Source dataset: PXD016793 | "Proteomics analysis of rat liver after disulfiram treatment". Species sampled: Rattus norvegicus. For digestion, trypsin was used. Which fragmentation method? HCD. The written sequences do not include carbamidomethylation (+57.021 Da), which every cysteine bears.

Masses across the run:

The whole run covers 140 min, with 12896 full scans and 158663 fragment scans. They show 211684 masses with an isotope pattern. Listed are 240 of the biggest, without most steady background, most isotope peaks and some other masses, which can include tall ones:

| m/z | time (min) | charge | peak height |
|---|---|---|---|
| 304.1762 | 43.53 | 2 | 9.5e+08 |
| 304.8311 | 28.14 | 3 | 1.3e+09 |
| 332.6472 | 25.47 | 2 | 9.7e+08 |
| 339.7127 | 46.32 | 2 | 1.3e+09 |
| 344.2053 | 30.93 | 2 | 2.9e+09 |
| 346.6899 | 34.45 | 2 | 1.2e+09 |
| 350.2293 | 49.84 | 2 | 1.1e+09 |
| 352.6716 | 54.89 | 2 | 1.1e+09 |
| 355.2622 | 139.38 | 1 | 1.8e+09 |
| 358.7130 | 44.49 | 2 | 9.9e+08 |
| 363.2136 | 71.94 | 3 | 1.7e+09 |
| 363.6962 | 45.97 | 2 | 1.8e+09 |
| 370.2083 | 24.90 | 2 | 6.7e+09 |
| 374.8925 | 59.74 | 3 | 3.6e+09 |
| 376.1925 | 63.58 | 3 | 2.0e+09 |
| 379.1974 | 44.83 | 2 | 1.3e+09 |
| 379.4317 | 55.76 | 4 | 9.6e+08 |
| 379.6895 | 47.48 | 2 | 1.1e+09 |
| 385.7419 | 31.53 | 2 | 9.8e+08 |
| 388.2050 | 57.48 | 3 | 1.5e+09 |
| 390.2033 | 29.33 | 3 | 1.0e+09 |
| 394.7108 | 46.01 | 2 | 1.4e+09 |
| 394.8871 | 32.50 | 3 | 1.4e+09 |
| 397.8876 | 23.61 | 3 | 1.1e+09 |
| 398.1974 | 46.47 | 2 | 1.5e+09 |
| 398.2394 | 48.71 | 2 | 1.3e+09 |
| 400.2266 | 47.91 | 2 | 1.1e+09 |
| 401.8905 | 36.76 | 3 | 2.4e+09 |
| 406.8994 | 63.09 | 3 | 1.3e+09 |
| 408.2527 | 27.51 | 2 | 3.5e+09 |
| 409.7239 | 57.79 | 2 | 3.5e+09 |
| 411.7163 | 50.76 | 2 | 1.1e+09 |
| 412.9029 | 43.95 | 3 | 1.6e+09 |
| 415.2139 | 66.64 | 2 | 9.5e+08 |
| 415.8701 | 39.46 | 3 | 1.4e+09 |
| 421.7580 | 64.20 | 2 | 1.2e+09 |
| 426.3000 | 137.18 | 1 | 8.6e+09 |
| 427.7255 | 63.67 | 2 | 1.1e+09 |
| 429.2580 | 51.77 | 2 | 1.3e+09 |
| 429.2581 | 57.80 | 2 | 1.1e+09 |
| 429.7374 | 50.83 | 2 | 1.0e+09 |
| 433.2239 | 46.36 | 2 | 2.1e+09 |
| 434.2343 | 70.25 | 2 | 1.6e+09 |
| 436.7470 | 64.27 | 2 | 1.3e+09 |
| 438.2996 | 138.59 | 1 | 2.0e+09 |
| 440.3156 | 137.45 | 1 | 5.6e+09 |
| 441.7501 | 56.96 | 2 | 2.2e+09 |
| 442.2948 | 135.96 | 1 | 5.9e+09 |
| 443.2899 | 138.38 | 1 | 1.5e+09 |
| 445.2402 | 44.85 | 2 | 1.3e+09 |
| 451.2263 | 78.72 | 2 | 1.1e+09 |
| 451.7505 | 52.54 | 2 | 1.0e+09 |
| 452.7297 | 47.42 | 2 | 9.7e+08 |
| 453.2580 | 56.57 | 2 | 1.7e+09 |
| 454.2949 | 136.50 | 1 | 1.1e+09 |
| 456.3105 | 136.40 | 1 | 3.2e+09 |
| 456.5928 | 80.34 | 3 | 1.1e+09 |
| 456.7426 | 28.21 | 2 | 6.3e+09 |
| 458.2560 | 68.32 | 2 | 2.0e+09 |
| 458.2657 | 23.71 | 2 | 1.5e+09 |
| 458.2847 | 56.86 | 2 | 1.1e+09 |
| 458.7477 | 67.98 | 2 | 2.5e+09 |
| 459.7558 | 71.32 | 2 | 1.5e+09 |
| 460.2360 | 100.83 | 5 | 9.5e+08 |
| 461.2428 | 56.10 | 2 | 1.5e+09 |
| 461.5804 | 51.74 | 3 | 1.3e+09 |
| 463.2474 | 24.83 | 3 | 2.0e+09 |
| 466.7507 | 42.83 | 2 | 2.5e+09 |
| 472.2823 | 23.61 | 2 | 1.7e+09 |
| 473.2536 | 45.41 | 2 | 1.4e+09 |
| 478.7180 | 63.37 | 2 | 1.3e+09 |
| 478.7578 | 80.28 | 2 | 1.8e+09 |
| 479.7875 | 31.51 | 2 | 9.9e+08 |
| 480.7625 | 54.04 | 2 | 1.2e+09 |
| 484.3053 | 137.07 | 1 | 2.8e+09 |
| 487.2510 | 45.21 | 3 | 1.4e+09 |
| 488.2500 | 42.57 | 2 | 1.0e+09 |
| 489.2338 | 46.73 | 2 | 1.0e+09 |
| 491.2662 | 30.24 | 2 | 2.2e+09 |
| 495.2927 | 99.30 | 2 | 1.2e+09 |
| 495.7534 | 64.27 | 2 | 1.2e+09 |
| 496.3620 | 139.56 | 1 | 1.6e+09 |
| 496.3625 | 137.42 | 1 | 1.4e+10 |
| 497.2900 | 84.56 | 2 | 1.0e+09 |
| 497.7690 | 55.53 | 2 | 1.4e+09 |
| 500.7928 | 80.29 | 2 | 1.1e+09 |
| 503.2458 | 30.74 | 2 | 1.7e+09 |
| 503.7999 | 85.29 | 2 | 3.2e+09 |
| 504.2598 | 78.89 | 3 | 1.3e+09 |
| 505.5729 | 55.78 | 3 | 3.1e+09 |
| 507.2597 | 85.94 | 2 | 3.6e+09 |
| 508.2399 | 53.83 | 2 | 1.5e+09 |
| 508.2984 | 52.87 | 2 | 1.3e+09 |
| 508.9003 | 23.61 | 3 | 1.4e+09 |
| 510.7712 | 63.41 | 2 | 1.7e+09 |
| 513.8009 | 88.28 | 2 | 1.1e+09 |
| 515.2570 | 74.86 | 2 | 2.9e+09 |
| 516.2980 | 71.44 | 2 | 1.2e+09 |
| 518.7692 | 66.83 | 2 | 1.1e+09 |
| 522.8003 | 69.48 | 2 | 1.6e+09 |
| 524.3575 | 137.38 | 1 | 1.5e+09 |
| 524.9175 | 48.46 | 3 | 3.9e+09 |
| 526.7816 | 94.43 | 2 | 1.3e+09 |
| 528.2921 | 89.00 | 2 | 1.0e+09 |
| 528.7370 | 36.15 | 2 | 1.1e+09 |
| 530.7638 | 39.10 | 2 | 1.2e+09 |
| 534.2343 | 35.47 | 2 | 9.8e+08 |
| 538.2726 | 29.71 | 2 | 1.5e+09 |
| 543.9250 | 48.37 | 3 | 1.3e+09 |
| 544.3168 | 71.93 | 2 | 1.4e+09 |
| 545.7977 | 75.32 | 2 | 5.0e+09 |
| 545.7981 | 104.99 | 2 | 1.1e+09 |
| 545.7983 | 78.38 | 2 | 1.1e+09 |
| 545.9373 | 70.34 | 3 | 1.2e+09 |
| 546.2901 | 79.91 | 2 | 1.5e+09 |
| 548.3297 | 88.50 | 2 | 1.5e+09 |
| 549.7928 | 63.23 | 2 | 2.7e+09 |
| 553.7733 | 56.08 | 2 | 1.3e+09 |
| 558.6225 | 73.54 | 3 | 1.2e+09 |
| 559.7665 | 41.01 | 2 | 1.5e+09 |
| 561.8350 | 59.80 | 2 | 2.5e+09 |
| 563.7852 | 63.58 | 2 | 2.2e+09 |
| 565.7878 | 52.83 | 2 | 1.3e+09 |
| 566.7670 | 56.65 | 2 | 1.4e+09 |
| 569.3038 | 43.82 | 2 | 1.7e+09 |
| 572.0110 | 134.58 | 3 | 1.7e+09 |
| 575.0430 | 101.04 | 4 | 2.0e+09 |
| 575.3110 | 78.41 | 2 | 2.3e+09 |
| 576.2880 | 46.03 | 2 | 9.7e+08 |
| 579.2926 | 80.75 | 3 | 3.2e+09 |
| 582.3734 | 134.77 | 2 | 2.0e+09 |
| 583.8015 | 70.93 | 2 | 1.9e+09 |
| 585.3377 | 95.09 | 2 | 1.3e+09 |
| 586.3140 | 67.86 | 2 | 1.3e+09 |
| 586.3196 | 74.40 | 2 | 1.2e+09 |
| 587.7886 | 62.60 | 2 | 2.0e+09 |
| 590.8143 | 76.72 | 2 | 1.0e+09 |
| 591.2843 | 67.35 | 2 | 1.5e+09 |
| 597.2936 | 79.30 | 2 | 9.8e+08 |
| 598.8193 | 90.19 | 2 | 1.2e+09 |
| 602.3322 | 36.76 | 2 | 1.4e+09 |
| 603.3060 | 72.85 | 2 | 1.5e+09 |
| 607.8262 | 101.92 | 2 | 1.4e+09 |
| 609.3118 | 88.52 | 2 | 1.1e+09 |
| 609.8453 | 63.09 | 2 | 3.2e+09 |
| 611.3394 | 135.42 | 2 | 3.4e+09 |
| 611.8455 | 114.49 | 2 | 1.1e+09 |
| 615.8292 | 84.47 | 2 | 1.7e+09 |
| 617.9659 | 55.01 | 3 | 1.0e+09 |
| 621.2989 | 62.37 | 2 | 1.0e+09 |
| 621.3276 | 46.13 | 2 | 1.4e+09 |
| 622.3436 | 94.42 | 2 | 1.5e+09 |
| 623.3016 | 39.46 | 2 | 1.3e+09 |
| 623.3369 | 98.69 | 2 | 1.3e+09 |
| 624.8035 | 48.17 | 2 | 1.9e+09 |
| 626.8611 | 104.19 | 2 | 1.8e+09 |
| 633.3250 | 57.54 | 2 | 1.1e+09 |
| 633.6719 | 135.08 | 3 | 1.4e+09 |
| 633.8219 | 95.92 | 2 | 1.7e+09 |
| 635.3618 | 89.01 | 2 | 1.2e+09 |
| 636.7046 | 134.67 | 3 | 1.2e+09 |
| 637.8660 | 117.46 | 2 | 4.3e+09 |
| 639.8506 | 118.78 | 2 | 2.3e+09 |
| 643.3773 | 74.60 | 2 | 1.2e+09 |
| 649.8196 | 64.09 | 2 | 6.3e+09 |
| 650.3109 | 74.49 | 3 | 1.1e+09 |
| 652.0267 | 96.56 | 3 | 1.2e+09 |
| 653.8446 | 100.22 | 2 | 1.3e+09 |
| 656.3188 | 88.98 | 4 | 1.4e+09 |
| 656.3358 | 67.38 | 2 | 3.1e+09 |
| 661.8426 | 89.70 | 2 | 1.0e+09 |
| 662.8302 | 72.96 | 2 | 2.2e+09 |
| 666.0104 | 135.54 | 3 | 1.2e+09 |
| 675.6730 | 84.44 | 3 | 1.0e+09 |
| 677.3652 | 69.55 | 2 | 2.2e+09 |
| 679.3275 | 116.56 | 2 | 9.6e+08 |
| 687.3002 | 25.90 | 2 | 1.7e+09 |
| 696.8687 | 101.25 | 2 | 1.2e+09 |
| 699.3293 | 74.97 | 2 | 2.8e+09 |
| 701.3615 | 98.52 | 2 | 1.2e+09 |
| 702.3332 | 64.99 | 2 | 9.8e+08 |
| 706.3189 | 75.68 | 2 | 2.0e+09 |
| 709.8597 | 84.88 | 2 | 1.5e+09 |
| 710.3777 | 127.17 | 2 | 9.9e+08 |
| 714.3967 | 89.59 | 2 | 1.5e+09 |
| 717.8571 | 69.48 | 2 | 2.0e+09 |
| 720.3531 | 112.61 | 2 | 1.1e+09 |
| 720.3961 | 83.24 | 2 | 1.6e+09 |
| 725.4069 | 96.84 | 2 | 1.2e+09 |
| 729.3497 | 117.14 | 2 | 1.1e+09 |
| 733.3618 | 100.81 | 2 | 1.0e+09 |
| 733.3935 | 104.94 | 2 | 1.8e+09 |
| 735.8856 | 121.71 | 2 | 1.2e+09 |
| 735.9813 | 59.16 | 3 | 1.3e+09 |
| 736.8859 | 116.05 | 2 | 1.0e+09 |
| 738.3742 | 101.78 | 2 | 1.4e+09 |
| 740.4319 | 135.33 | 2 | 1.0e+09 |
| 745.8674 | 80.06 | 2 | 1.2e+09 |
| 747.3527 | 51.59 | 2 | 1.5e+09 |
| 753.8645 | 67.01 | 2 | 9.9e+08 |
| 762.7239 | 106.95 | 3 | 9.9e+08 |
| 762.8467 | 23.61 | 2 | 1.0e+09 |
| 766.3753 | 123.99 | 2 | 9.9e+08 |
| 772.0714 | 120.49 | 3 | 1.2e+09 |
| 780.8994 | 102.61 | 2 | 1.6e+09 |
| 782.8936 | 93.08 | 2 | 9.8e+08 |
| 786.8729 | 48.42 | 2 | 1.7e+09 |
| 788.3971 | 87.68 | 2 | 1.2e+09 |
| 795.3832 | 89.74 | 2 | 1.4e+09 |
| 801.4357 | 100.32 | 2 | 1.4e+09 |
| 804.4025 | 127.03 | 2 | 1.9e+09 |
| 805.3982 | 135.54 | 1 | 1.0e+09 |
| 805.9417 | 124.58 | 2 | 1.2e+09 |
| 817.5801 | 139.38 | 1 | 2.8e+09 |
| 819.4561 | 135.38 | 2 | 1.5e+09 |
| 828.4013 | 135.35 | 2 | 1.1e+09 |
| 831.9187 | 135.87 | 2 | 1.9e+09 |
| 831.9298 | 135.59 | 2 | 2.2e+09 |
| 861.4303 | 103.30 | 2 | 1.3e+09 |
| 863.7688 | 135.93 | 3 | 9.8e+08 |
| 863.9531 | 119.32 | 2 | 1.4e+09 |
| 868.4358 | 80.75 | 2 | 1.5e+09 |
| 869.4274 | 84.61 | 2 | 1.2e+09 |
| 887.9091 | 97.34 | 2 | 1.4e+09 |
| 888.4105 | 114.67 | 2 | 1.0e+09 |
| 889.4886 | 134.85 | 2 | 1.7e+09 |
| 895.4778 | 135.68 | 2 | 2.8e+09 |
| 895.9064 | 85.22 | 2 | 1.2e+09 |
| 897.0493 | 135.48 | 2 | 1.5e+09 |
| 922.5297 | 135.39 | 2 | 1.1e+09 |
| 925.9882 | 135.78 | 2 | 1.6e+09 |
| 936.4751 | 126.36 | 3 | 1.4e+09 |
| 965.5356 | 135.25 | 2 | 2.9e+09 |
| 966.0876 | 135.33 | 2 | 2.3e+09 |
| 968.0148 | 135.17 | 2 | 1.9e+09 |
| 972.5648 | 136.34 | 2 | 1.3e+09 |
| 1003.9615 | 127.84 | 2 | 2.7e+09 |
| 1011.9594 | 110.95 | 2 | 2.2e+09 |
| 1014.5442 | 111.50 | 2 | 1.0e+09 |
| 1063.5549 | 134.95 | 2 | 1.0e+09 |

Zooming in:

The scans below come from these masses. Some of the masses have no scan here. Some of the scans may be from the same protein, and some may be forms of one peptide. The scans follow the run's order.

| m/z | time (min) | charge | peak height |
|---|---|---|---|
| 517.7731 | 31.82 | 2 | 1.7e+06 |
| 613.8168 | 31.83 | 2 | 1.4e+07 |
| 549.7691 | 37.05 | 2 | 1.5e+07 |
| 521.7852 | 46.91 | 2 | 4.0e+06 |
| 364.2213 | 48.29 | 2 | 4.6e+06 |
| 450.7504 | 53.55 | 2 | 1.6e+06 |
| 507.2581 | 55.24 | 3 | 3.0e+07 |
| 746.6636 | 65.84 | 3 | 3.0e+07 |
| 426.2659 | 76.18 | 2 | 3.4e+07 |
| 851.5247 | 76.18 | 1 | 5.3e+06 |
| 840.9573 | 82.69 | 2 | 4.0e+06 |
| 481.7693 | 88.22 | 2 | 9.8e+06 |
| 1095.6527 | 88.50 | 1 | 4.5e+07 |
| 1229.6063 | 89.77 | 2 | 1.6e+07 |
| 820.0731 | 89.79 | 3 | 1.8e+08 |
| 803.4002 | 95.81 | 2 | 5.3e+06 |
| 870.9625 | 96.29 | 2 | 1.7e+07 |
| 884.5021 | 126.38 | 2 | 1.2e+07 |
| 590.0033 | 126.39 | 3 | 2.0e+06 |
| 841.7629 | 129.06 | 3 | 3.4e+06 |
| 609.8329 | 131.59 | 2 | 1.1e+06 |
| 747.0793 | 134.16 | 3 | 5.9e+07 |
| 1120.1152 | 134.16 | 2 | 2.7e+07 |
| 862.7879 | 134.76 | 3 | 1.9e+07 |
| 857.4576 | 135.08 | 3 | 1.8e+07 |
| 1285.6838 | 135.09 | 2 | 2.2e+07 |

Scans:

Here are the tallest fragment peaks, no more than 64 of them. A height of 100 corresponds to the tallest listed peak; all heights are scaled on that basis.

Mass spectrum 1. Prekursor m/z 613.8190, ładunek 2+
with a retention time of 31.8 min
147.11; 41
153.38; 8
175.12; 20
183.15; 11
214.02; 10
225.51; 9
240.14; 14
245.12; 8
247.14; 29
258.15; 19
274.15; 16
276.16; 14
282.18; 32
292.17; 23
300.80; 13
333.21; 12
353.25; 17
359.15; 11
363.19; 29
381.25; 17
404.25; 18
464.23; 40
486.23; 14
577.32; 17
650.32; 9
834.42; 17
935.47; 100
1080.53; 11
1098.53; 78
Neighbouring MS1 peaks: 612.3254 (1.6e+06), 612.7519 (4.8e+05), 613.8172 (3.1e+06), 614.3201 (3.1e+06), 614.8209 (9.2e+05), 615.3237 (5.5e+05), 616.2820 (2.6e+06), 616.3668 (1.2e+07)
Plausible peptides: {"KYTEQITSEK": "99%"}
Protein: NADH dehydrogenase [ubiquinone] 1 alpha subcomplex subunit 5 (Ndufa5, Q63362)
Marked peaks: 935.47 (y8); 1098.53 (y9); 147.11 (y1); 464.23 (y4); 363.19 (y3); 292.17 (b2); 258.15 (y2-H2O); 577.32 (y5); 834.42 (y7); 274.15 (b2-H2O); 276.16 (y2); 1080.53 (b9); 359.15 (internal TEQ); 650.32 (b5)

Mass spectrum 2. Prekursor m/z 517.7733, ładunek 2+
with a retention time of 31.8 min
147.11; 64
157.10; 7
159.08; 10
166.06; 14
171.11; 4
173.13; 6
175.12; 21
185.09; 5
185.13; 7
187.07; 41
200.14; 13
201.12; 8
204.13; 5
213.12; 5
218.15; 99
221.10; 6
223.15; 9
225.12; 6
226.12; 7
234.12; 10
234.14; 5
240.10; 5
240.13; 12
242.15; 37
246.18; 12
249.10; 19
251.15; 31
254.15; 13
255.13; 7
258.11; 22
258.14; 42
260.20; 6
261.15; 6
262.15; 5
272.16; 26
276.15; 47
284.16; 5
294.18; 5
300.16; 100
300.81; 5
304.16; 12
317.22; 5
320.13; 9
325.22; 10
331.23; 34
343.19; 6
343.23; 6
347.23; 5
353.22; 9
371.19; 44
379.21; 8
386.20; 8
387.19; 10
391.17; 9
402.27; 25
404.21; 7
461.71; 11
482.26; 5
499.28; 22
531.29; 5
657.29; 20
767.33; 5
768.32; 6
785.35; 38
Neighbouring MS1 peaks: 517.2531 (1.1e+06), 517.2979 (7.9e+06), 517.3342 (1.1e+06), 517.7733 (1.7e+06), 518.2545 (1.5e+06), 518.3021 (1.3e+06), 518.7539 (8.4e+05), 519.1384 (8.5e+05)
Plausible peptides: {"(pyro)-QHAALAAQNK": "70%", "GLSEDVSISK": "5%", "anything else": "25%"}
Protein: Actin-binding LIM protein 1 (Ablim1, A0A8I5Y6A1), if the peptide is right
Marked peaks under the best match: 147.11 (y1); 249.10 (b2); 391.17 (b4); 320.13 (b3); 221.10 (a2); 261.15 (y2); 531.29 (y5)

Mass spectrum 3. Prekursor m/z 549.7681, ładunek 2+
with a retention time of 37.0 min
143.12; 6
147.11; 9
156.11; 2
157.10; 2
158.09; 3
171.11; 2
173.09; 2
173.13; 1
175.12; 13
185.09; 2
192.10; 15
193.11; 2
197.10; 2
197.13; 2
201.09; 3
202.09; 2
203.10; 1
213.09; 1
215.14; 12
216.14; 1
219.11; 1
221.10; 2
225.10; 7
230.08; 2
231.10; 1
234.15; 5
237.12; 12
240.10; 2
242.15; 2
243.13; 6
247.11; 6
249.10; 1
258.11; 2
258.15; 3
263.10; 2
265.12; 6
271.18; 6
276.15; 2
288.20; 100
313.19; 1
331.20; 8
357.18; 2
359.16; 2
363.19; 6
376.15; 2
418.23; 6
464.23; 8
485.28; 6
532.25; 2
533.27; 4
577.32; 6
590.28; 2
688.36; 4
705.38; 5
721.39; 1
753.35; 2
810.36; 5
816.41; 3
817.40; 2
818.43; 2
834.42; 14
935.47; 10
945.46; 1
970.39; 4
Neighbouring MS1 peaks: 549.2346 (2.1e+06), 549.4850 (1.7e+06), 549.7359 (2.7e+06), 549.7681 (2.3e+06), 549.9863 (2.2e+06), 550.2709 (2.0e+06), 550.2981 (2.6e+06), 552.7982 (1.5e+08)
Compared with scan 1, this peptide measures about 128.10 Da lighter. The peaks in common include that scan's y1, y2, y3, y4, y5, y7 and y8.
Plausible peptides: {"YTEQITSEK": "99%"}
Protein: NADH dehydrogenase [ubiquinone] 1 alpha subcomplex subunit 5 (Ndufa5, Q63362)
Marked peaks: 834.42 (y7); 237.12 (a2); 935.47 (y8); 147.11 (y1); 464.23 (y4); 247.11 (b2-H2O); 265.12 (b2); 577.32 (y5); 363.19 (y3); 705.38 (y6); 688.36 (y6-NH3); 258.15 (y2-H2O); 816.41 (y7-H2O); 276.15 (y2); 359.16 (internal TEQ); 376.15 (b3-H2O)

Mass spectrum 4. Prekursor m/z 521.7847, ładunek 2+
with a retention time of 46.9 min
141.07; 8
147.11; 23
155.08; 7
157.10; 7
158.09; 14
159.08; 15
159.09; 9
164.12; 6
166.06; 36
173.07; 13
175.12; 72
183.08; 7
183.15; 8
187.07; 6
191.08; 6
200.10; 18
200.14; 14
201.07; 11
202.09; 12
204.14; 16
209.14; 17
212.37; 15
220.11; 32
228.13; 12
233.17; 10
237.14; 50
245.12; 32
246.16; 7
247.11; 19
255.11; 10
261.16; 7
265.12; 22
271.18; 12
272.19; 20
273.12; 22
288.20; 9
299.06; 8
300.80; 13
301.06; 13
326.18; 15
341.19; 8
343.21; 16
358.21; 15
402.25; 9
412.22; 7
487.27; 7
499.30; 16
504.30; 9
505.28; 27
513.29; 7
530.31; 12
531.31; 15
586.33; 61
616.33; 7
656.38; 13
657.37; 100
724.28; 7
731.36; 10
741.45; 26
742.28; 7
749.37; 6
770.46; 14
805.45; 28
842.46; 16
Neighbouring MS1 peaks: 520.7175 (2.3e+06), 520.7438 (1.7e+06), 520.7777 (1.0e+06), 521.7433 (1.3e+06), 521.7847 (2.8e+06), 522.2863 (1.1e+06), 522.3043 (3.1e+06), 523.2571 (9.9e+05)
Plausible peptides: {"ASNLASGVPAR": "99%"}
Protein: RCG53373 (rCG_53373, A6KMZ1)
Marked peaks: 657.37 (y7); 175.12 (y1); 586.33 (y6); 245.12 (a3); 273.12 (b3); 499.30 (y5); 343.21 (y3); 326.18 (y3-NH3); 159.08 (b2); 158.09 (y1-NH3); 770.46 (y8); 255.11 (b3-H2O); 141.07 (b2-H2O); 246.16 (y2)

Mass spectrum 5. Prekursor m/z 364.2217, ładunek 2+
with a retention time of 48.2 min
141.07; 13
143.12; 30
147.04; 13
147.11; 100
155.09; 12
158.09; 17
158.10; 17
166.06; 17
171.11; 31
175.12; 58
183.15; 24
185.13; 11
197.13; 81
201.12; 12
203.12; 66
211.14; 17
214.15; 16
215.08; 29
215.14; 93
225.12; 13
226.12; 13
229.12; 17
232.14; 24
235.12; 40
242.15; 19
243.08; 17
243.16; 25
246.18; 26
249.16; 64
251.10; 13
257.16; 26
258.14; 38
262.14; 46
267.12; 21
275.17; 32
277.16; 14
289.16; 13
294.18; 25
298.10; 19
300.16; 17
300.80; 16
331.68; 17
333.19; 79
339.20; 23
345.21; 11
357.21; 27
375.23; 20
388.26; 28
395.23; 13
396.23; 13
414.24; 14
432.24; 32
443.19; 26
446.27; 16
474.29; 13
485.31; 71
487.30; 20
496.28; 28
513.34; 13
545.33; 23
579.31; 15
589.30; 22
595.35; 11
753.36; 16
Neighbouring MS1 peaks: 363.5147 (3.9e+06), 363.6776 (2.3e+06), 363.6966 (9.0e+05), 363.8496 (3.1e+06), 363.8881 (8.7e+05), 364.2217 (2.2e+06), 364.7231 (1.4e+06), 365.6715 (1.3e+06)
Plausible peptides: none found

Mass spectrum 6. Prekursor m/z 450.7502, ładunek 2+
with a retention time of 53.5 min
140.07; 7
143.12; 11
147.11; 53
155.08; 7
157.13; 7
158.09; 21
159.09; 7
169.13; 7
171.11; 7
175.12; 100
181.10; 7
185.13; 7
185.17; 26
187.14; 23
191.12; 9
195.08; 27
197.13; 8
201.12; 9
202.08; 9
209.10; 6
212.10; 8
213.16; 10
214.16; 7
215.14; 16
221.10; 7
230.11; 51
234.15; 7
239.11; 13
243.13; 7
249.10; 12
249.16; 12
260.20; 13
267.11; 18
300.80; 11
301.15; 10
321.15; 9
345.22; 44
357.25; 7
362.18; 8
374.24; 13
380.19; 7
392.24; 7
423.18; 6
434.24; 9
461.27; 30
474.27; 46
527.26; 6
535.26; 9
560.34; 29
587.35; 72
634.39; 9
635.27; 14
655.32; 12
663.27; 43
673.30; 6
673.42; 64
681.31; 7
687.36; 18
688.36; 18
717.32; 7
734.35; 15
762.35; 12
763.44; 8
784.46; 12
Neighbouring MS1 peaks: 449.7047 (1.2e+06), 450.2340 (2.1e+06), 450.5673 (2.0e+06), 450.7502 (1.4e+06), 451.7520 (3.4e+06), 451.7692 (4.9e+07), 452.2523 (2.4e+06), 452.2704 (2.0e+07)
Plausible peptides: {"HELFAGVK": "90%"}
Protein: Phenylalanine--tRNA ligase, mitochondrial (Fars2, Q6AYQ3)
Marked peaks: 147.11 (y1); 267.11 (b2); 374.24 (y4); 239.11 (a2); 249.10 (b2-H2O); 655.32 (b6); 634.39 (y6); 362.18 (b3-H2O); 763.44 (y7); 380.19 (b3); 527.26 (b4)

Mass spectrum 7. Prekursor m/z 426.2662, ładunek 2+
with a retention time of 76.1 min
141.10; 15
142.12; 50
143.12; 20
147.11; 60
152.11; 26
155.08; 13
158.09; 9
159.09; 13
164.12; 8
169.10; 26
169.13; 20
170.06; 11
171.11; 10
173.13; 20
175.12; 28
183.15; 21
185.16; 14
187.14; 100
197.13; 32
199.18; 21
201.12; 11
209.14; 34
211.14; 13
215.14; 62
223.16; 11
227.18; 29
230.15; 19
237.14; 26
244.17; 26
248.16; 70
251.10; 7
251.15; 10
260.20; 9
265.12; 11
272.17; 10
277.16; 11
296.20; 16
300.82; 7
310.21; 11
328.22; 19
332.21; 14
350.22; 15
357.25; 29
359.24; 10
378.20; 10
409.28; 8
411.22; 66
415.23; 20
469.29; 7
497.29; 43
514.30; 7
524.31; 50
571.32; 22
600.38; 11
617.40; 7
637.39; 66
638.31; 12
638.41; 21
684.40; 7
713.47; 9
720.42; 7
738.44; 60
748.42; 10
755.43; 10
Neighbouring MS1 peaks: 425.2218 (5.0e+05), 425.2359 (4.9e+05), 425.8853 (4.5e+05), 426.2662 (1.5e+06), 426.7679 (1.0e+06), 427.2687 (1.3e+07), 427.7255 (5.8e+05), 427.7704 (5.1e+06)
Plausible peptides: {"LTILYTK": "95%"}
Protein: NADH dehydrogenase [ubiquinone] 1 alpha subcomplex subunit 5 (Ndufa5, Q63362)
Marked peaks: 187.14 (a2); 248.16 (y2); 637.39 (y5); 411.22 (y3); 215.14 (b2); 738.44 (y6); 147.11 (y1); 524.31 (y4); 197.13 (b2-H2O); 227.18 (internal IL); 199.18 (internal IL-CO); 328.22 (b3); 230.15 (y2-H2O); 277.16 (internal LY); 310.21 (b3-H2O); 265.12 (internal YT); 378.20 (internal LYT); 720.42 (y6-H2O)

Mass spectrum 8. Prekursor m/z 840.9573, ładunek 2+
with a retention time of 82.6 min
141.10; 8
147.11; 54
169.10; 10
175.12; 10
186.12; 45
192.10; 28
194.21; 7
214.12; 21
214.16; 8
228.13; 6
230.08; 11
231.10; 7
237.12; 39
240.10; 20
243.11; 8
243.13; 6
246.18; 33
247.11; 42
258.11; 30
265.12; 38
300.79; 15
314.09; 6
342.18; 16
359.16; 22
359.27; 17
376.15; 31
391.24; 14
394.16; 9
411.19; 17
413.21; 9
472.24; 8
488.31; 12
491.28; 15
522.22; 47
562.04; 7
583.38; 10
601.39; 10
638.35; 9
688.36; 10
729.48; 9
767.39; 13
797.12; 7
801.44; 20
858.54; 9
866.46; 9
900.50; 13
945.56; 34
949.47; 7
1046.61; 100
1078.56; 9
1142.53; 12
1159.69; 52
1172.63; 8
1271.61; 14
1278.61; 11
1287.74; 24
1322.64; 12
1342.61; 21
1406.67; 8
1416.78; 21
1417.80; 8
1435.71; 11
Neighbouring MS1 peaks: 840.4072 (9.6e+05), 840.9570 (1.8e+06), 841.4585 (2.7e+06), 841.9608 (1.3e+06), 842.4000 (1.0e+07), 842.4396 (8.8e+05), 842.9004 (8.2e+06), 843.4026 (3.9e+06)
Compared with scan 3, the neutral mass is about 582.38 Da heavier. Shared peaks include that scan's b2 and y1. Moved by the same mass: that scan's y2 to 858.54 (y7 here), y3 to 945.56 (y8 here), y4 to 1046.61 (y9 here), y5 to 1159.69 (y10 here), y6 to 1287.74 (y11 here).
Plausible peptides: {"YTEQITSEKLELVK": "99%"}
Protein: NADH dehydrogenase [ubiquinone] 1 alpha subcomplex subunit 5 (Ndufa5, Q63362)
Marked peaks: 1046.61 (y9); 147.11 (y1); 1159.69 (y10); 522.22 (b4); 247.11 (b2-H2O); 237.12 (a2); 265.12 (b2); 945.56 (y8); 246.18 (y2); 376.15 (b3-H2O); 258.11 (internal EQ); 1287.74 (y11); 359.16 (internal TEQ); 1416.78 (y12); 240.10 (internal EQ-H2O); 359.27 (y3); 1322.64 (b11); 488.31 (y4); 1435.71 (b12); 601.39 (y5); 583.38 (y5-H2O); 729.48 (y6); 858.54 (y7); 394.16 (b3); 472.24 (internal TEQI); 231.10 (internal TE); 243.13 (internal LE)

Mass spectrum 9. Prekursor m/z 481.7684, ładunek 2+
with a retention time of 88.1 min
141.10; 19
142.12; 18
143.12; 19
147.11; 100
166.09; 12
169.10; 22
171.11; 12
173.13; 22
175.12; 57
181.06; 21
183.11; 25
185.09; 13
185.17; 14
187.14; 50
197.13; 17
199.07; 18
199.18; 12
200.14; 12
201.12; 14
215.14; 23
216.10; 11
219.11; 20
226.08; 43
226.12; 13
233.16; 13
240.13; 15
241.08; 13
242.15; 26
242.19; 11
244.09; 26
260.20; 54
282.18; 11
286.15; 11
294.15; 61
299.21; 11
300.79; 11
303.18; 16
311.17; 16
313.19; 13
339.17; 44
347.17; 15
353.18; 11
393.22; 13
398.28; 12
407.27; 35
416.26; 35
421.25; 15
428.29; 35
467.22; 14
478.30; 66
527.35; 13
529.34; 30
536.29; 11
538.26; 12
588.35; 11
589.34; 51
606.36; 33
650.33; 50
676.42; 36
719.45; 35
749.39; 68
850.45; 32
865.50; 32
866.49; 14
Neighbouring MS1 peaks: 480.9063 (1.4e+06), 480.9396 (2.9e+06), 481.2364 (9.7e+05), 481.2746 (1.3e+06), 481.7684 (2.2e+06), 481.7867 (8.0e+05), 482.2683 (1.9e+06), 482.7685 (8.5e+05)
Plausible peptides: {"ENLQAFLK": "99%"}
Protein: Carboxylic ester hydrolase (Ces2g, A6IYL4)
Marked peaks: 147.11 (y1); 478.30 (y4); 260.20 (y2); 589.34 (y5-NH3); 339.17 (b3-H2O); 226.08 (b2-H2O); 719.45 (y6); 407.27 (y3); 606.36 (y5); 244.09 (b2); 347.17 (internal QAF); 467.22 (b4-H2O); 313.19 (internal LQA); 538.26 (b5-H2O); 242.19 (y2-H2O); 216.10 (a2)
Likely also present: LTVNDFVR, charge 2, m/z 482.27; its peaks: 175.12 (y1); 215.14 (b2); 421.25 (y3); 536.29 (y4); 650.33 (y5); 749.39 (y6); 850.45 (y7)

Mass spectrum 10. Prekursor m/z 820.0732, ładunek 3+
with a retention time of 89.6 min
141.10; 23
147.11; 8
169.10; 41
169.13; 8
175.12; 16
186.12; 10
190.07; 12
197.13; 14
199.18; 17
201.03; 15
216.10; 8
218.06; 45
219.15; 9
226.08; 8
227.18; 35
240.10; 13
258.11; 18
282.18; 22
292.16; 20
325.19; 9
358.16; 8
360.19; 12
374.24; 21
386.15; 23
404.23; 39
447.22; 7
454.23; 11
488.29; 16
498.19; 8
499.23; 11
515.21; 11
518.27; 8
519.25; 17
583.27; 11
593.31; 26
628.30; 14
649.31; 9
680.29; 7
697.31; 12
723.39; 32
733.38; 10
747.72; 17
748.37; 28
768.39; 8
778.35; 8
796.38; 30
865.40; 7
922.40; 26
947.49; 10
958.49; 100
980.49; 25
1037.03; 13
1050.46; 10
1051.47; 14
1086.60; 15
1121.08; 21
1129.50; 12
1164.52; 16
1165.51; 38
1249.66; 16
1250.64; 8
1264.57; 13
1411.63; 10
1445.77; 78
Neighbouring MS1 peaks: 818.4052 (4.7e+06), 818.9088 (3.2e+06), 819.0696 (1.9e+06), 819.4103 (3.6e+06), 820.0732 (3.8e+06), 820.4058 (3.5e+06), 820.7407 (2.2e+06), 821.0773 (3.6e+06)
Plausible peptides: {"GCPALGDENVPVYKPQTLDTQR": "99%"}
Protein: Choline dehydrogenase, mitochondrial (Chdh, Q6UPE0)
Marked peaks: 958.49 (y8); 1445.77 (y12); 218.06 (b2); 404.23 (y3); 723.39 (y12++); 980.49 (y17++); 386.15 (b4); 282.18 (internal PAL); 1121.08 (y20++); 747.72 (y20+++); 519.25 (y4); 1249.66 (y10); 175.12 (y1); 488.29 (internal PVYK); 1086.60 (y9); 1037.03 (y18++); 190.07 (a2); 360.19 (internal PVY); 454.23 (internal PALGD); 583.27 (internal PALGDE); 499.23 (b5); 733.38 (y6); 358.16 (a4)

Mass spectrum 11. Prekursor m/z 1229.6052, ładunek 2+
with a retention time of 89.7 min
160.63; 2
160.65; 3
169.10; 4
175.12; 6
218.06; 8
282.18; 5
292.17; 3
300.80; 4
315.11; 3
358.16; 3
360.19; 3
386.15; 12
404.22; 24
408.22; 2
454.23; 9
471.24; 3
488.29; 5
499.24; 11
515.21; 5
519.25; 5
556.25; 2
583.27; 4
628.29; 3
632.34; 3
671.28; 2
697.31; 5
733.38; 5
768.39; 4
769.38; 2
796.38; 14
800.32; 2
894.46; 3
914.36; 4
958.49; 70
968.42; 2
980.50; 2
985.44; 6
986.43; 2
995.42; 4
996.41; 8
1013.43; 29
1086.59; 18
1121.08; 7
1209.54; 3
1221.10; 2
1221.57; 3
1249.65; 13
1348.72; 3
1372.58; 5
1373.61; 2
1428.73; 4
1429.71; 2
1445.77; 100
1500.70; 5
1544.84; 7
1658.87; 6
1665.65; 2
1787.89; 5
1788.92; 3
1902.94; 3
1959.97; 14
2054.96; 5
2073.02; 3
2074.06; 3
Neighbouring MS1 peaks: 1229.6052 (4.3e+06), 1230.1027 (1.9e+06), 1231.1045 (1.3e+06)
Same neutral mass as scan 10, in a different charge state and at about the same time. The peaks in common include that scan's y4, y6, y8, y9, y10, y12, y17++ and y20++.
Plausible peptides: {"GCPALGDENVPVYKPQTLDTQR": "99%"}
Protein: Choline dehydrogenase, mitochondrial (Chdh, Q6UPE0)
Marked peaks: 1445.77 (y12); 958.49 (y8); 1013.43 (b10); 404.22 (y3); 1086.59 (y9); 1959.97 (y17); 1249.65 (y10); 386.15 (b4); 499.24 (b5); 454.23 (internal PALGD); 218.06 (b2); 996.41 (b10-NH3); 1544.84 (y13); 1121.08 (y20++); 1658.87 (y14); 175.12 (y1); 985.44 (a10); 733.38 (y6); 519.25 (y4); 2054.96 (b19); 282.18 (internal PAL); 488.29 (internal PVYK); 1500.70 (b14); 1428.73 (y12-NH3); 583.27 (internal PALGDE); 169.10 (internal PA); 995.42 (b10-H2O); 914.36 (b9); 471.24 (a5); 360.19 (internal PVY); 1209.54 (b12); 315.11 (b3); 292.17 (internal YK); 358.16 (a4); 1348.72 (y11); 632.34 (y5); 1902.94 (y16); 894.46 (y15++); 556.25 (b6); 800.32 (b8); 1221.10 (prec-NH3++); 980.50 (y17++); 671.28 (b7)

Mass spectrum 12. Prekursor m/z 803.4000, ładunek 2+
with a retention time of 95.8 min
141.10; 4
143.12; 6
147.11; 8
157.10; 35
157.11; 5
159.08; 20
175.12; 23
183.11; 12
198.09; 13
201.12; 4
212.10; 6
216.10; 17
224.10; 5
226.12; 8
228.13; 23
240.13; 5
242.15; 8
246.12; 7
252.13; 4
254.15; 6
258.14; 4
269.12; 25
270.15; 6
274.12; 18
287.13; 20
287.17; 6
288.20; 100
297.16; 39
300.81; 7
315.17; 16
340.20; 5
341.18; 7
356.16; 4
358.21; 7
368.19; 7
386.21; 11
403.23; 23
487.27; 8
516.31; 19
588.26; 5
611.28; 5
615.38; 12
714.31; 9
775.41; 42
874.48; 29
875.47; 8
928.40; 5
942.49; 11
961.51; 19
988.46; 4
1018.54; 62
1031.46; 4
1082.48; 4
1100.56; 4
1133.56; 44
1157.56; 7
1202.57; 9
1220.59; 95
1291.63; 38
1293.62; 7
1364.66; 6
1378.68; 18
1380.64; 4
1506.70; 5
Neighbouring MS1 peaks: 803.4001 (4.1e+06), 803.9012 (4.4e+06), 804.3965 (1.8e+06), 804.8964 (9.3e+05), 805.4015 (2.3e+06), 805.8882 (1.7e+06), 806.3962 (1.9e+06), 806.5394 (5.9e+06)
Plausible peptides: {"VGASASDGSVCVLDLR": "99%"}
Protein: F-box-like/WD repeat-containing protein TBL1XR1 (Tbl1xr1, A6IHE1)
Marked peaks: 288.20 (y2); 1220.59 (y11); 1018.54 (y9); 1133.56 (y10); 775.41 (y6); 297.16 (b4-H2O); 1291.63 (y12); 157.10 (b2); 874.48 (y7); 228.13 (b3); 403.23 (y3); 175.12 (y1); 287.13 (internal GASA); 159.08 (internal AS); 516.31 (y4); 961.51 (y8); 216.10 (internal GAS); 315.17 (b4); 198.09 (internal GAS-H2O); 615.38 (y5); 386.21 (b5); 1202.57 (y11-H2O); 714.31 (b9-H2O); 358.21 (a5); 368.19 (b5-H2O); 287.17 (a4); 588.26 (b7); 157.11 (y1-H2O)

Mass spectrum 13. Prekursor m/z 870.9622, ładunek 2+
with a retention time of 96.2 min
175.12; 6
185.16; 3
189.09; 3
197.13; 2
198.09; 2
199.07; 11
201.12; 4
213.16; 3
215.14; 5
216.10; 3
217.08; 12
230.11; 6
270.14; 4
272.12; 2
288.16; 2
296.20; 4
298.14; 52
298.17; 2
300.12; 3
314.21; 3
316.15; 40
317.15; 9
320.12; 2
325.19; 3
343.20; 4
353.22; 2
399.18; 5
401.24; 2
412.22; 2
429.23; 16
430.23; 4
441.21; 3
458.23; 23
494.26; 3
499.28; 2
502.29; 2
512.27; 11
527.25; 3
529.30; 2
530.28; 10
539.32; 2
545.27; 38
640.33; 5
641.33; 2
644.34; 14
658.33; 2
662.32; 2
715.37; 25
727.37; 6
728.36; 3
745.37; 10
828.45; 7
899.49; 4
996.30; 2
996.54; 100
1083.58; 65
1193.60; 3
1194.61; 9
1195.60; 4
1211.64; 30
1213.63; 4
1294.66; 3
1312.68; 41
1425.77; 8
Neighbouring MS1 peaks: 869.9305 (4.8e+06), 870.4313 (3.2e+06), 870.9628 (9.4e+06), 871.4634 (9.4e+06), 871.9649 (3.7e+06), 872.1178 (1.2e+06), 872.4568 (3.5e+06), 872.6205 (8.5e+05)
Plausible peptides: {"DTVLTQSPALAVSPGER": "99%"}
Protein: a variant or close relative of RCG53373 (rCG_53373, A6KMZ1)
Marked peaks: 996.54 (y10); 1083.58 (y11); 298.14 (b3-H2O); 1312.68 (y13); 316.15 (b3); 545.27 (y5); 1211.64 (y12); 715.37 (y7); 458.23 (y4); 429.23 (b4); 644.34 (y6); 217.08 (b2); 512.27 (b5-H2O); 199.07 (b2-H2O); 530.28 (b5); 745.37 (b7); 1194.61 (y12-NH3); 1425.77 (y14); 828.45 (y8); 175.12 (y1); 230.11 (internal TQ); 727.37 (b7-H2O); 215.14 (internal LT); 640.33 (b6-H2O); 430.23 (internal LTQS); 343.20 (internal LTQ); 201.12 (internal TV); 296.20 (internal TVL-H2O); 899.49 (y9); 314.21 (internal TVL); 325.19 (internal LTQ-H2O); 216.10 (internal QS); 189.09 (a2); 441.21 (y4-NH3); 185.16 (internal VL-CO); 213.16 (internal VL); 527.25 (y5-H2O); 658.33 (b6); 353.22 (internal PALA); 288.16 (a3); 401.24 (a4); 198.09 (internal QS-H2O); 539.32 (internal PALAVS); 197.13 (internal LT-H2O); 502.29 (a5)

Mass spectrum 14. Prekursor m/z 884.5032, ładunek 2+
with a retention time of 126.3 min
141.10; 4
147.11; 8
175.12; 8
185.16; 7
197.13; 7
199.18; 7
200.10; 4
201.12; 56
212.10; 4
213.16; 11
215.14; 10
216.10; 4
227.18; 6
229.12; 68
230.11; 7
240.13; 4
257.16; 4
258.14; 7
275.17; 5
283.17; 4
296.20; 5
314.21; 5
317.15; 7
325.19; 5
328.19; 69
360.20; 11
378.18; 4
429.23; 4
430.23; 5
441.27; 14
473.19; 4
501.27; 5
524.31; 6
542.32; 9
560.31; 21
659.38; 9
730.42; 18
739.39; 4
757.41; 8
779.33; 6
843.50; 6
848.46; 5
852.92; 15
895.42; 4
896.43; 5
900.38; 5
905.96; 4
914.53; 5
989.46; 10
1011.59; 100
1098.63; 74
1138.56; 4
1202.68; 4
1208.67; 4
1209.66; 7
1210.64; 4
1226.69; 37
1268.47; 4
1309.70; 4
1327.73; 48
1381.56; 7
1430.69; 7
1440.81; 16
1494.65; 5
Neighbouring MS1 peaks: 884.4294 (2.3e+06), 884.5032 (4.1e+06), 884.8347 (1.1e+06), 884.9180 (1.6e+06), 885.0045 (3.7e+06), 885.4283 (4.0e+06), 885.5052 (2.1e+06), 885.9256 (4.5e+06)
Plausible peptides: {"DIVLTQSPALAVSLGQR": "99%"}
Protein: RCG53373 (rCG_53373, A6KMZ1)
Marked peaks: 1011.59 (y10); 1098.63 (y11); 328.19 (b3); 229.12 (b2); 201.12 (a2); 1327.73 (y13); 1226.69 (y12); 560.31 (y5); 730.42 (y7); 1440.81 (y14); 441.27 (b4); 213.16 (internal IV); 360.20 (y3); 215.14 (internal LT); 659.38 (y6); 542.32 (b5); 175.12 (y1); 757.41 (b7); 258.14 (internal AVS); 230.11 (internal TQ); 1209.66 (y12-NH3); 185.16 (internal IV-CO); 317.15 (internal TQS); 197.13 (internal LT-H2O); 843.50 (y8); 524.31 (b5-H2O); 430.23 (internal LTQS); 296.20 (internal VLT-H2O); 914.53 (y9); 314.21 (internal VLT); 212.10 (internal TQ-H2O); 216.10 (internal QS); 1208.67 (b12); 240.13 (internal AVS-H2O); 739.39 (b7-H2O)

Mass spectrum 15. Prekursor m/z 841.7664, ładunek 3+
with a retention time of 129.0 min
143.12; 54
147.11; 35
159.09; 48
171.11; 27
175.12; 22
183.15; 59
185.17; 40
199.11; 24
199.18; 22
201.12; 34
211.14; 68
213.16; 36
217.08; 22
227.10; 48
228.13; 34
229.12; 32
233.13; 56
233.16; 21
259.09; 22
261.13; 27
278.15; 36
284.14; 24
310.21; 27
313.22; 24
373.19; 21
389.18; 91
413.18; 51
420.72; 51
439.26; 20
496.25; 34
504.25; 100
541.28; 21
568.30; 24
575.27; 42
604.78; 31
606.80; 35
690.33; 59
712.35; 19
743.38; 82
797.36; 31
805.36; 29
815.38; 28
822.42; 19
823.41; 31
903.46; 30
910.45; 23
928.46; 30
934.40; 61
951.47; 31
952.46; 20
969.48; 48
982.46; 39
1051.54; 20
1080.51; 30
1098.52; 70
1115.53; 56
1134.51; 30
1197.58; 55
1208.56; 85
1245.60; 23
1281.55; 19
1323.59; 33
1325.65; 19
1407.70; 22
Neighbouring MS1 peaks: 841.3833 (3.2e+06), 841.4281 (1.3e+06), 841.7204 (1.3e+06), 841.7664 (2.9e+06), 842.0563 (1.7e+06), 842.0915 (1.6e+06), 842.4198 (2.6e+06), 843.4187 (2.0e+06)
Plausible peptides: {"M(ox)LQWKPWEPLVEEPPANQWK with an M+1 precursor": "90%"}
Protein: NADH dehydrogenase [ubiquinone] 1 alpha subcomplex subunit 5 (Ndufa5, Q63362)
Marked peaks: 389.18 (b3); 743.38 (y6); 1098.52 (y9); 1115.53 (b8); 233.13 (a2); 1197.58 (y10); 413.18 (internal PWE); 420.72 (y7++); 969.48 (y8); 159.09 (immonium W); 575.27 (b4); 147.11 (y1); 606.80 (b9++); 951.47 (y8-H2O); 823.41 (y7-NH3); 1080.51 (y9-H2O); 261.13 (b2); 310.21 (internal PLV); 568.30 (internal PLVEE); 910.45 (y15++); 1407.70 (y12); 1051.54 (b8-CH4SO); 952.46 (y8-NH3); 439.26 (internal EPLV); 1325.65 (b10)

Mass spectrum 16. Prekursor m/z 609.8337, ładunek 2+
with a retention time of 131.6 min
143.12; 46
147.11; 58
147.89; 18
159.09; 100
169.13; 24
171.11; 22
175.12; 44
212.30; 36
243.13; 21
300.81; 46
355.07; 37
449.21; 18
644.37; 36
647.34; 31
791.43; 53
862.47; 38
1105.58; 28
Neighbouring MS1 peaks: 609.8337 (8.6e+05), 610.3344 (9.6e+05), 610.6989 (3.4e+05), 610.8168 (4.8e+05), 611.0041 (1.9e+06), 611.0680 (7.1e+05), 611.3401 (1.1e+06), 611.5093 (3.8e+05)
Plausible peptides: {"IGWAFGLGLER": "95%"}
Protein: Phenylalanine--tRNA ligase, mitochondrial (Fars2, Q6AYQ3)
Marked peaks: 159.09 (immonium W); 791.43 (y7); 143.12 (a2); 175.12 (y1); 862.47 (y8); 644.37 (y6); 1105.58 (y10); 171.11 (b2); 243.13 (internal LE)

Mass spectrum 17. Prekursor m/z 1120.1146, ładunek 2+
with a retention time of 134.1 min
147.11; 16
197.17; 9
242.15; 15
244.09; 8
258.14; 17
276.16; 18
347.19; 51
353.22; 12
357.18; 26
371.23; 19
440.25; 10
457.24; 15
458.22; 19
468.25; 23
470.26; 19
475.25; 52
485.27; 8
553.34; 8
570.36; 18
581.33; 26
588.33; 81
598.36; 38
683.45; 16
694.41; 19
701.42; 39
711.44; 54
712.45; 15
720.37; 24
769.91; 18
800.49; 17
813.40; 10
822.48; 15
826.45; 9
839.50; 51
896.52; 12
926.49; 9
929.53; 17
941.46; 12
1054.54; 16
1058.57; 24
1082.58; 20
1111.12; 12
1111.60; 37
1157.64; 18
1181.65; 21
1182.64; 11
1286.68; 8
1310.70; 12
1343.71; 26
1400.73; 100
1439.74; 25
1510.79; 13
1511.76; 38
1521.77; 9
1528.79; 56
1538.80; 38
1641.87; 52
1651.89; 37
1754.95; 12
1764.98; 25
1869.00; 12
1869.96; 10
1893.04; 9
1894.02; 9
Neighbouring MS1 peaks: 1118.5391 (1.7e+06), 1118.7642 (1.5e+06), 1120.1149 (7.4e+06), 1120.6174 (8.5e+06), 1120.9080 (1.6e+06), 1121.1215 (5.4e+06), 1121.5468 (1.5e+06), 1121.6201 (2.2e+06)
Plausible peptides: {"KLENLLQGGEVEEVILQAEK": "99%"}
Protein: NADH dehydrogenase [ubiquinone] 1 alpha subcomplex subunit 5 (Ndufa5, Q63362)
Marked peaks: 1400.73 (y13); 588.33 (y5); 1528.79 (y14); 711.44 (b6); 1641.87 (y15); 475.25 (y4); 347.19 (y3); 839.50 (b7); 701.42 (y6); 1538.80 (b14); 598.36 (b5); 1511.76 (y14-NH3); 1111.60 (prec-NH3++); 1651.89 (b15); 581.33 (b5-NH3); 357.18 (internal LEN); 1343.71 (y12); 1439.74 (b13); 1764.98 (b16); 1058.57 (y9); 720.37 (b13++); 468.25 (b4-NH3); 1181.65 (b11); 1082.58 (b10); 694.41 (b6-NH3); 371.23 (b3); 458.22 (y4-NH3); 470.26 (internal LENL); 1157.64 (y10); 769.91 (b14++); 276.16 (y2); 570.36 (a5); 929.53 (y8); 800.49 (y7); 258.14 (y2-H2O); 147.11 (y1); 683.45 (a6); 457.24 (y4-H2O); 242.15 (internal LQ); 822.48 (b7-NH3); 1510.79 (y14-H2O); 1310.70 (b12); 1869.00 (y17); 896.52 (b8); 353.22 (b3-H2O); 1754.95 (y16); 1521.77 (b14-NH3); 1893.04 (b17); 926.49 (y17-NH3++); 826.45 (b15++); 244.09 (internal EN); 1286.68 (y11); 485.27 (b4)

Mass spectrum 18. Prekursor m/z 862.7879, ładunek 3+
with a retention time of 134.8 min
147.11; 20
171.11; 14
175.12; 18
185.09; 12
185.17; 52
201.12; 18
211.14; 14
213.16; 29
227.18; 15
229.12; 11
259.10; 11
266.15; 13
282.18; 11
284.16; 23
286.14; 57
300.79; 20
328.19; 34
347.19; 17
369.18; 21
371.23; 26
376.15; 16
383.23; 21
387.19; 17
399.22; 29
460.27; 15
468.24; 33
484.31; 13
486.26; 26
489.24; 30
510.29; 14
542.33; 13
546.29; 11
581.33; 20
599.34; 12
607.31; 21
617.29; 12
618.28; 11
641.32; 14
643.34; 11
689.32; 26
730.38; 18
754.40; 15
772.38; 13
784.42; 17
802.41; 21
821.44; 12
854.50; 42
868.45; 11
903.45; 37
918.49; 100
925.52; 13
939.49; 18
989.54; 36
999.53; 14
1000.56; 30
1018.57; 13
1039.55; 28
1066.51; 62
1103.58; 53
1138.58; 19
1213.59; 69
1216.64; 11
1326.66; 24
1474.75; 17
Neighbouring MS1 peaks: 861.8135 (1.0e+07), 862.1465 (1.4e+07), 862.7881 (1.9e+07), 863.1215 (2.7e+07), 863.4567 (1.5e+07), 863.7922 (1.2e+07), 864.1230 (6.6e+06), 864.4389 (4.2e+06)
Plausible peptides: {"VIDASIMPSVVSGNLNAPTIM(ox)IAEK": "99%"}
Protein: Choline dehydrogenase, mitochondrial (Chdh, Q6UPE0)
Marked peaks: 918.49 (y8); 1103.58 (y10); 185.17 (a2); 854.50 (y8-CH4SO); 989.54 (y9); 328.19 (b3); 468.24 (b5-H2O); 399.22 (b4); 213.16 (b2); 486.26 (b5); 371.23 (a4); 284.16 (internal PSV); 607.31 (y5); 383.23 (internal PSVV); 581.33 (b6-H2O); 147.11 (y1); 730.38 (b7); 347.19 (y3); 1474.75 (y14); 460.27 (y4); 266.15 (internal PSV-H2O); 599.34 (b6); 821.44 (y7); 259.10 (internal SGN); 1216.64 (y11)

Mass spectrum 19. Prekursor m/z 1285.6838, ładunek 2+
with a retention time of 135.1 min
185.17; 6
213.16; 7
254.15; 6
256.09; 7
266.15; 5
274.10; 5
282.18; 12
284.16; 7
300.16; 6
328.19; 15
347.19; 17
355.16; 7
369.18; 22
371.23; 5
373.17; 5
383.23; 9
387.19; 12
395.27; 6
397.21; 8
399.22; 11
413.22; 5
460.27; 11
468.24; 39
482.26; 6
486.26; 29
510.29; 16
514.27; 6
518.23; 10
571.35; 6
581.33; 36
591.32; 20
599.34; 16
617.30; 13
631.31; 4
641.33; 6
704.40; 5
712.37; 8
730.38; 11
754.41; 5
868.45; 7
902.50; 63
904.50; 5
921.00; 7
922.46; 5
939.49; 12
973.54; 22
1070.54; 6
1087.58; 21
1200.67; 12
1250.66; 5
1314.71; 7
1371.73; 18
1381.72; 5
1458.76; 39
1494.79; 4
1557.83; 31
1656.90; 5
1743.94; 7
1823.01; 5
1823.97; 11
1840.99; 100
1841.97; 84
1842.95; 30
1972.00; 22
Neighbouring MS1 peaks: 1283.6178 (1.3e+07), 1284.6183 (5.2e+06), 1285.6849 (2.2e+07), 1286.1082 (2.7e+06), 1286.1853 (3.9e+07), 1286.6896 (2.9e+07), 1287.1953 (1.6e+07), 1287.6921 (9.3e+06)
Relative to scan 18, this peptide measures about 15.99 Da lighter. The peaks in common include that scan's b2, b3, b4, b5, b6, b7, y3 and y4. Shifted by that mass: that scan's y5 to 591.32, y8 to 902.50, y9 to 973.54, y10 to 1087.58, y11 to 1200.67.
Plausible peptides: {"VIDASIMPSVVSGNLNAPTIMIAEK": "99%"}
Protein: Choline dehydrogenase, mitochondrial (Chdh, Q6UPE0)
Marked peaks: 1840.99 (y18); 902.50 (y8); 1458.76 (y14); 468.24 (b5-H2O); 581.33 (b6-H2O); 1557.83 (y15); 486.26 (b5); 973.54 (y9); 1087.58 (y10); 591.32 (y5); 1371.73 (y13); 347.19 (y3); 599.34 (b6); 328.19 (b3); 387.19 (internal IDAS); 1200.67 (y11); 399.22 (b4); 460.27 (y4); 730.38 (b7); 1823.97 (y18-NH3); 383.23 (internal PSVV); 712.37 (b7-H2O); 921.00 (y18++); 213.16 (b2); 284.16 (internal PSV); 1314.71 (y12); 1743.94 (y17); 256.09 (internal DAS-H2O); 571.35 (a6); 185.17 (a2); 300.16 (internal IDA); 1656.90 (y16); 266.15 (internal PSV-H2O); 371.23 (a4); 274.10 (internal DAS); 704.40 (y6)

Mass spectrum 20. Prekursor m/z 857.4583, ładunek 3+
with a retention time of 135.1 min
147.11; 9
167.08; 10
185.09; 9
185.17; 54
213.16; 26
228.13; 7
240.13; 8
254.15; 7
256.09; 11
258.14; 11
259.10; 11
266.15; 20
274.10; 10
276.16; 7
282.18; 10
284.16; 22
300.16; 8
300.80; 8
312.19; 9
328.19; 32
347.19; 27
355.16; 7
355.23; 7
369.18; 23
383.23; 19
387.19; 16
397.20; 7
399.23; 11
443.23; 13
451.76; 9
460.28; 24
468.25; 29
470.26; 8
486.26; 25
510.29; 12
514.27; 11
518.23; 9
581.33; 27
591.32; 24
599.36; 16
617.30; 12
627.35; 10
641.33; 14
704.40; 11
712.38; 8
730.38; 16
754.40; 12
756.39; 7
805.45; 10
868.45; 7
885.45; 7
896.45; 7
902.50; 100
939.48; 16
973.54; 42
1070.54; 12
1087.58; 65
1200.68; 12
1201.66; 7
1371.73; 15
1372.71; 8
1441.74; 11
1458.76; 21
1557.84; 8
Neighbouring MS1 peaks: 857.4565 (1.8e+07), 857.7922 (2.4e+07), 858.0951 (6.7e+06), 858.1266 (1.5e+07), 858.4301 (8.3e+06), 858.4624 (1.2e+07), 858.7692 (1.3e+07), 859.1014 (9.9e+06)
Same neutral mass as scan 19, at another charge and at about the same time. Shared peaks include that scan's y6, y8, y9, y10, y11, y13, y14 and y15.
Plausible peptides: {"VIDASIMPSVVSGNLNAPTIMIAEK": "99%"}
Protein: Choline dehydrogenase, mitochondrial (Chdh, Q6UPE0)
Marked peaks: 902.50 (y8); 1087.58 (y10); 185.17 (a2); 973.54 (y9); 328.19 (b3); 468.25 (b5-H2O); 347.19 (y3); 581.33 (b6-H2O); 213.16 (b2); 486.26 (b5); 460.28 (y4); 591.32 (y5); 284.16 (internal PSV); 1458.76 (y14); 266.15 (internal PSV-H2O); 383.23 (internal PSVV); 730.38 (b7); 387.19 (internal IDAS); 1371.73 (y13); 443.23 (internal PTIM); 1200.68 (y11); 1070.54 (y10-NH3); 399.23 (b4); 259.10 (internal SGN); 256.09 (internal DAS-H2O); 704.40 (y6); 258.14 (y2-H2O); 1441.74 (y14-NH3); 627.35 (internal PTIMIA); 805.45 (y7); 274.10 (internal DAS); 167.08 (internal PS-H2O); 147.11 (y1); 451.76 (y8++); 185.09 (internal PS); 312.19 (internal PTI); 1557.84 (y15); 470.26 (internal PSVVS); 712.38 (b7-H2O); 300.16 (internal IDA); 228.13 (internal NL); 276.16 (y2); 896.45 (b9-H2O)

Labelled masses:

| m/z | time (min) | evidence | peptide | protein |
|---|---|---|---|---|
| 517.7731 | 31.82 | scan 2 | (pyro)-QHAALAAQNK (uncertain) | Ablim1, if the peptide is right |
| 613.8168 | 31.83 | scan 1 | KYTEQITSEK | Ndufa5 |
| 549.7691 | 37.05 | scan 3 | YTEQITSEK | Ndufa5 |
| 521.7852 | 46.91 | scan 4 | ASNLASGVPAR | RCG53373 (A6KMZ1) |
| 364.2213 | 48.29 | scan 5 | no label | - |
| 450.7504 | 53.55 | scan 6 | HELFAGVK | Fars2 |
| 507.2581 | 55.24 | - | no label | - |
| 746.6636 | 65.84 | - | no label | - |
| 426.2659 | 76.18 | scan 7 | LTILYTK | Ndufa5 |
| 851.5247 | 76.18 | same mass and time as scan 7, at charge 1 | LTILYTK | Ndufa5 |
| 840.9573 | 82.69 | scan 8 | YTEQITSEKLELVK | Ndufa5 |
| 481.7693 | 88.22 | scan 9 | ENLQAFLK | Ces2g |
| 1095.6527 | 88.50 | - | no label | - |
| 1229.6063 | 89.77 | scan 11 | GCPALGDENVPVYKPQTLDTQR | Chdh |
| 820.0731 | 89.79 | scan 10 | GCPALGDENVPVYKPQTLDTQR | Chdh |
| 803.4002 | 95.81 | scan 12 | VGASASDGSVCVLDLR | Tbl1xr1 |
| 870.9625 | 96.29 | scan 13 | DTVLTQSPALAVSPGER | a variant or close relative of RCG53373 (A6KMZ1) |
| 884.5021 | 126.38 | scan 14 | DIVLTQSPALAVSLGQR | RCG53373 (A6KMZ1) |
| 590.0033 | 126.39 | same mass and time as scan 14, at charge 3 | DIVLTQSPALAVSLGQR | RCG53373 (A6KMZ1) |
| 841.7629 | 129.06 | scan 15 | M(ox)LQWKPWEPLVEEPPANQWK with an M+1 precursor | Ndufa5 |
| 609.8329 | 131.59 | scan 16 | IGWAFGLGLER | Fars2 |
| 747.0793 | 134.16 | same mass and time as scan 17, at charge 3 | KLENLLQGGEVEEVILQAEK | Ndufa5 |
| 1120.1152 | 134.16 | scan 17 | KLENLLQGGEVEEVILQAEK | Ndufa5 |
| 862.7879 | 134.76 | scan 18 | VIDASIMPSVVSGNLNAPTIM(ox)IAEK | Chdh |
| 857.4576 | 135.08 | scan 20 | VIDASIMPSVVSGNLNAPTIMIAEK | Chdh |
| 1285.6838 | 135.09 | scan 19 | VIDASIMPSVVSGNLNAPTIMIAEK | Chdh |

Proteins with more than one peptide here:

- Scans 1, 3, 7, 8, 15 and 17: 6 peptides of NADH dehydrogenase [ubiquinone] 1 alpha subcomplex subunit 5 (Ndufa5, Q63362). These scans cover residues 24-30, 46-60, 67-86 and 94-113 of its 116 residues.
- Scans 4, 13 and 14: 3 peptides of RCG53373 (rCG_53373, A6KMZ1) or of its close relatives.
- Scans 6 and 16: 2 peptides of Phenylalanine--tRNA ligase, mitochondrial (Fars2, Q6AYQ3). These scans cover residues 203-210 and 308-318 of its 472 residues.
- Scans 10, 11, 18, 19 and 20: 2 peptides of Choline dehydrogenase, mitochondrial (Chdh, Q6UPE0). These scans cover residues 547-571 and 578-599 of its 599 residues.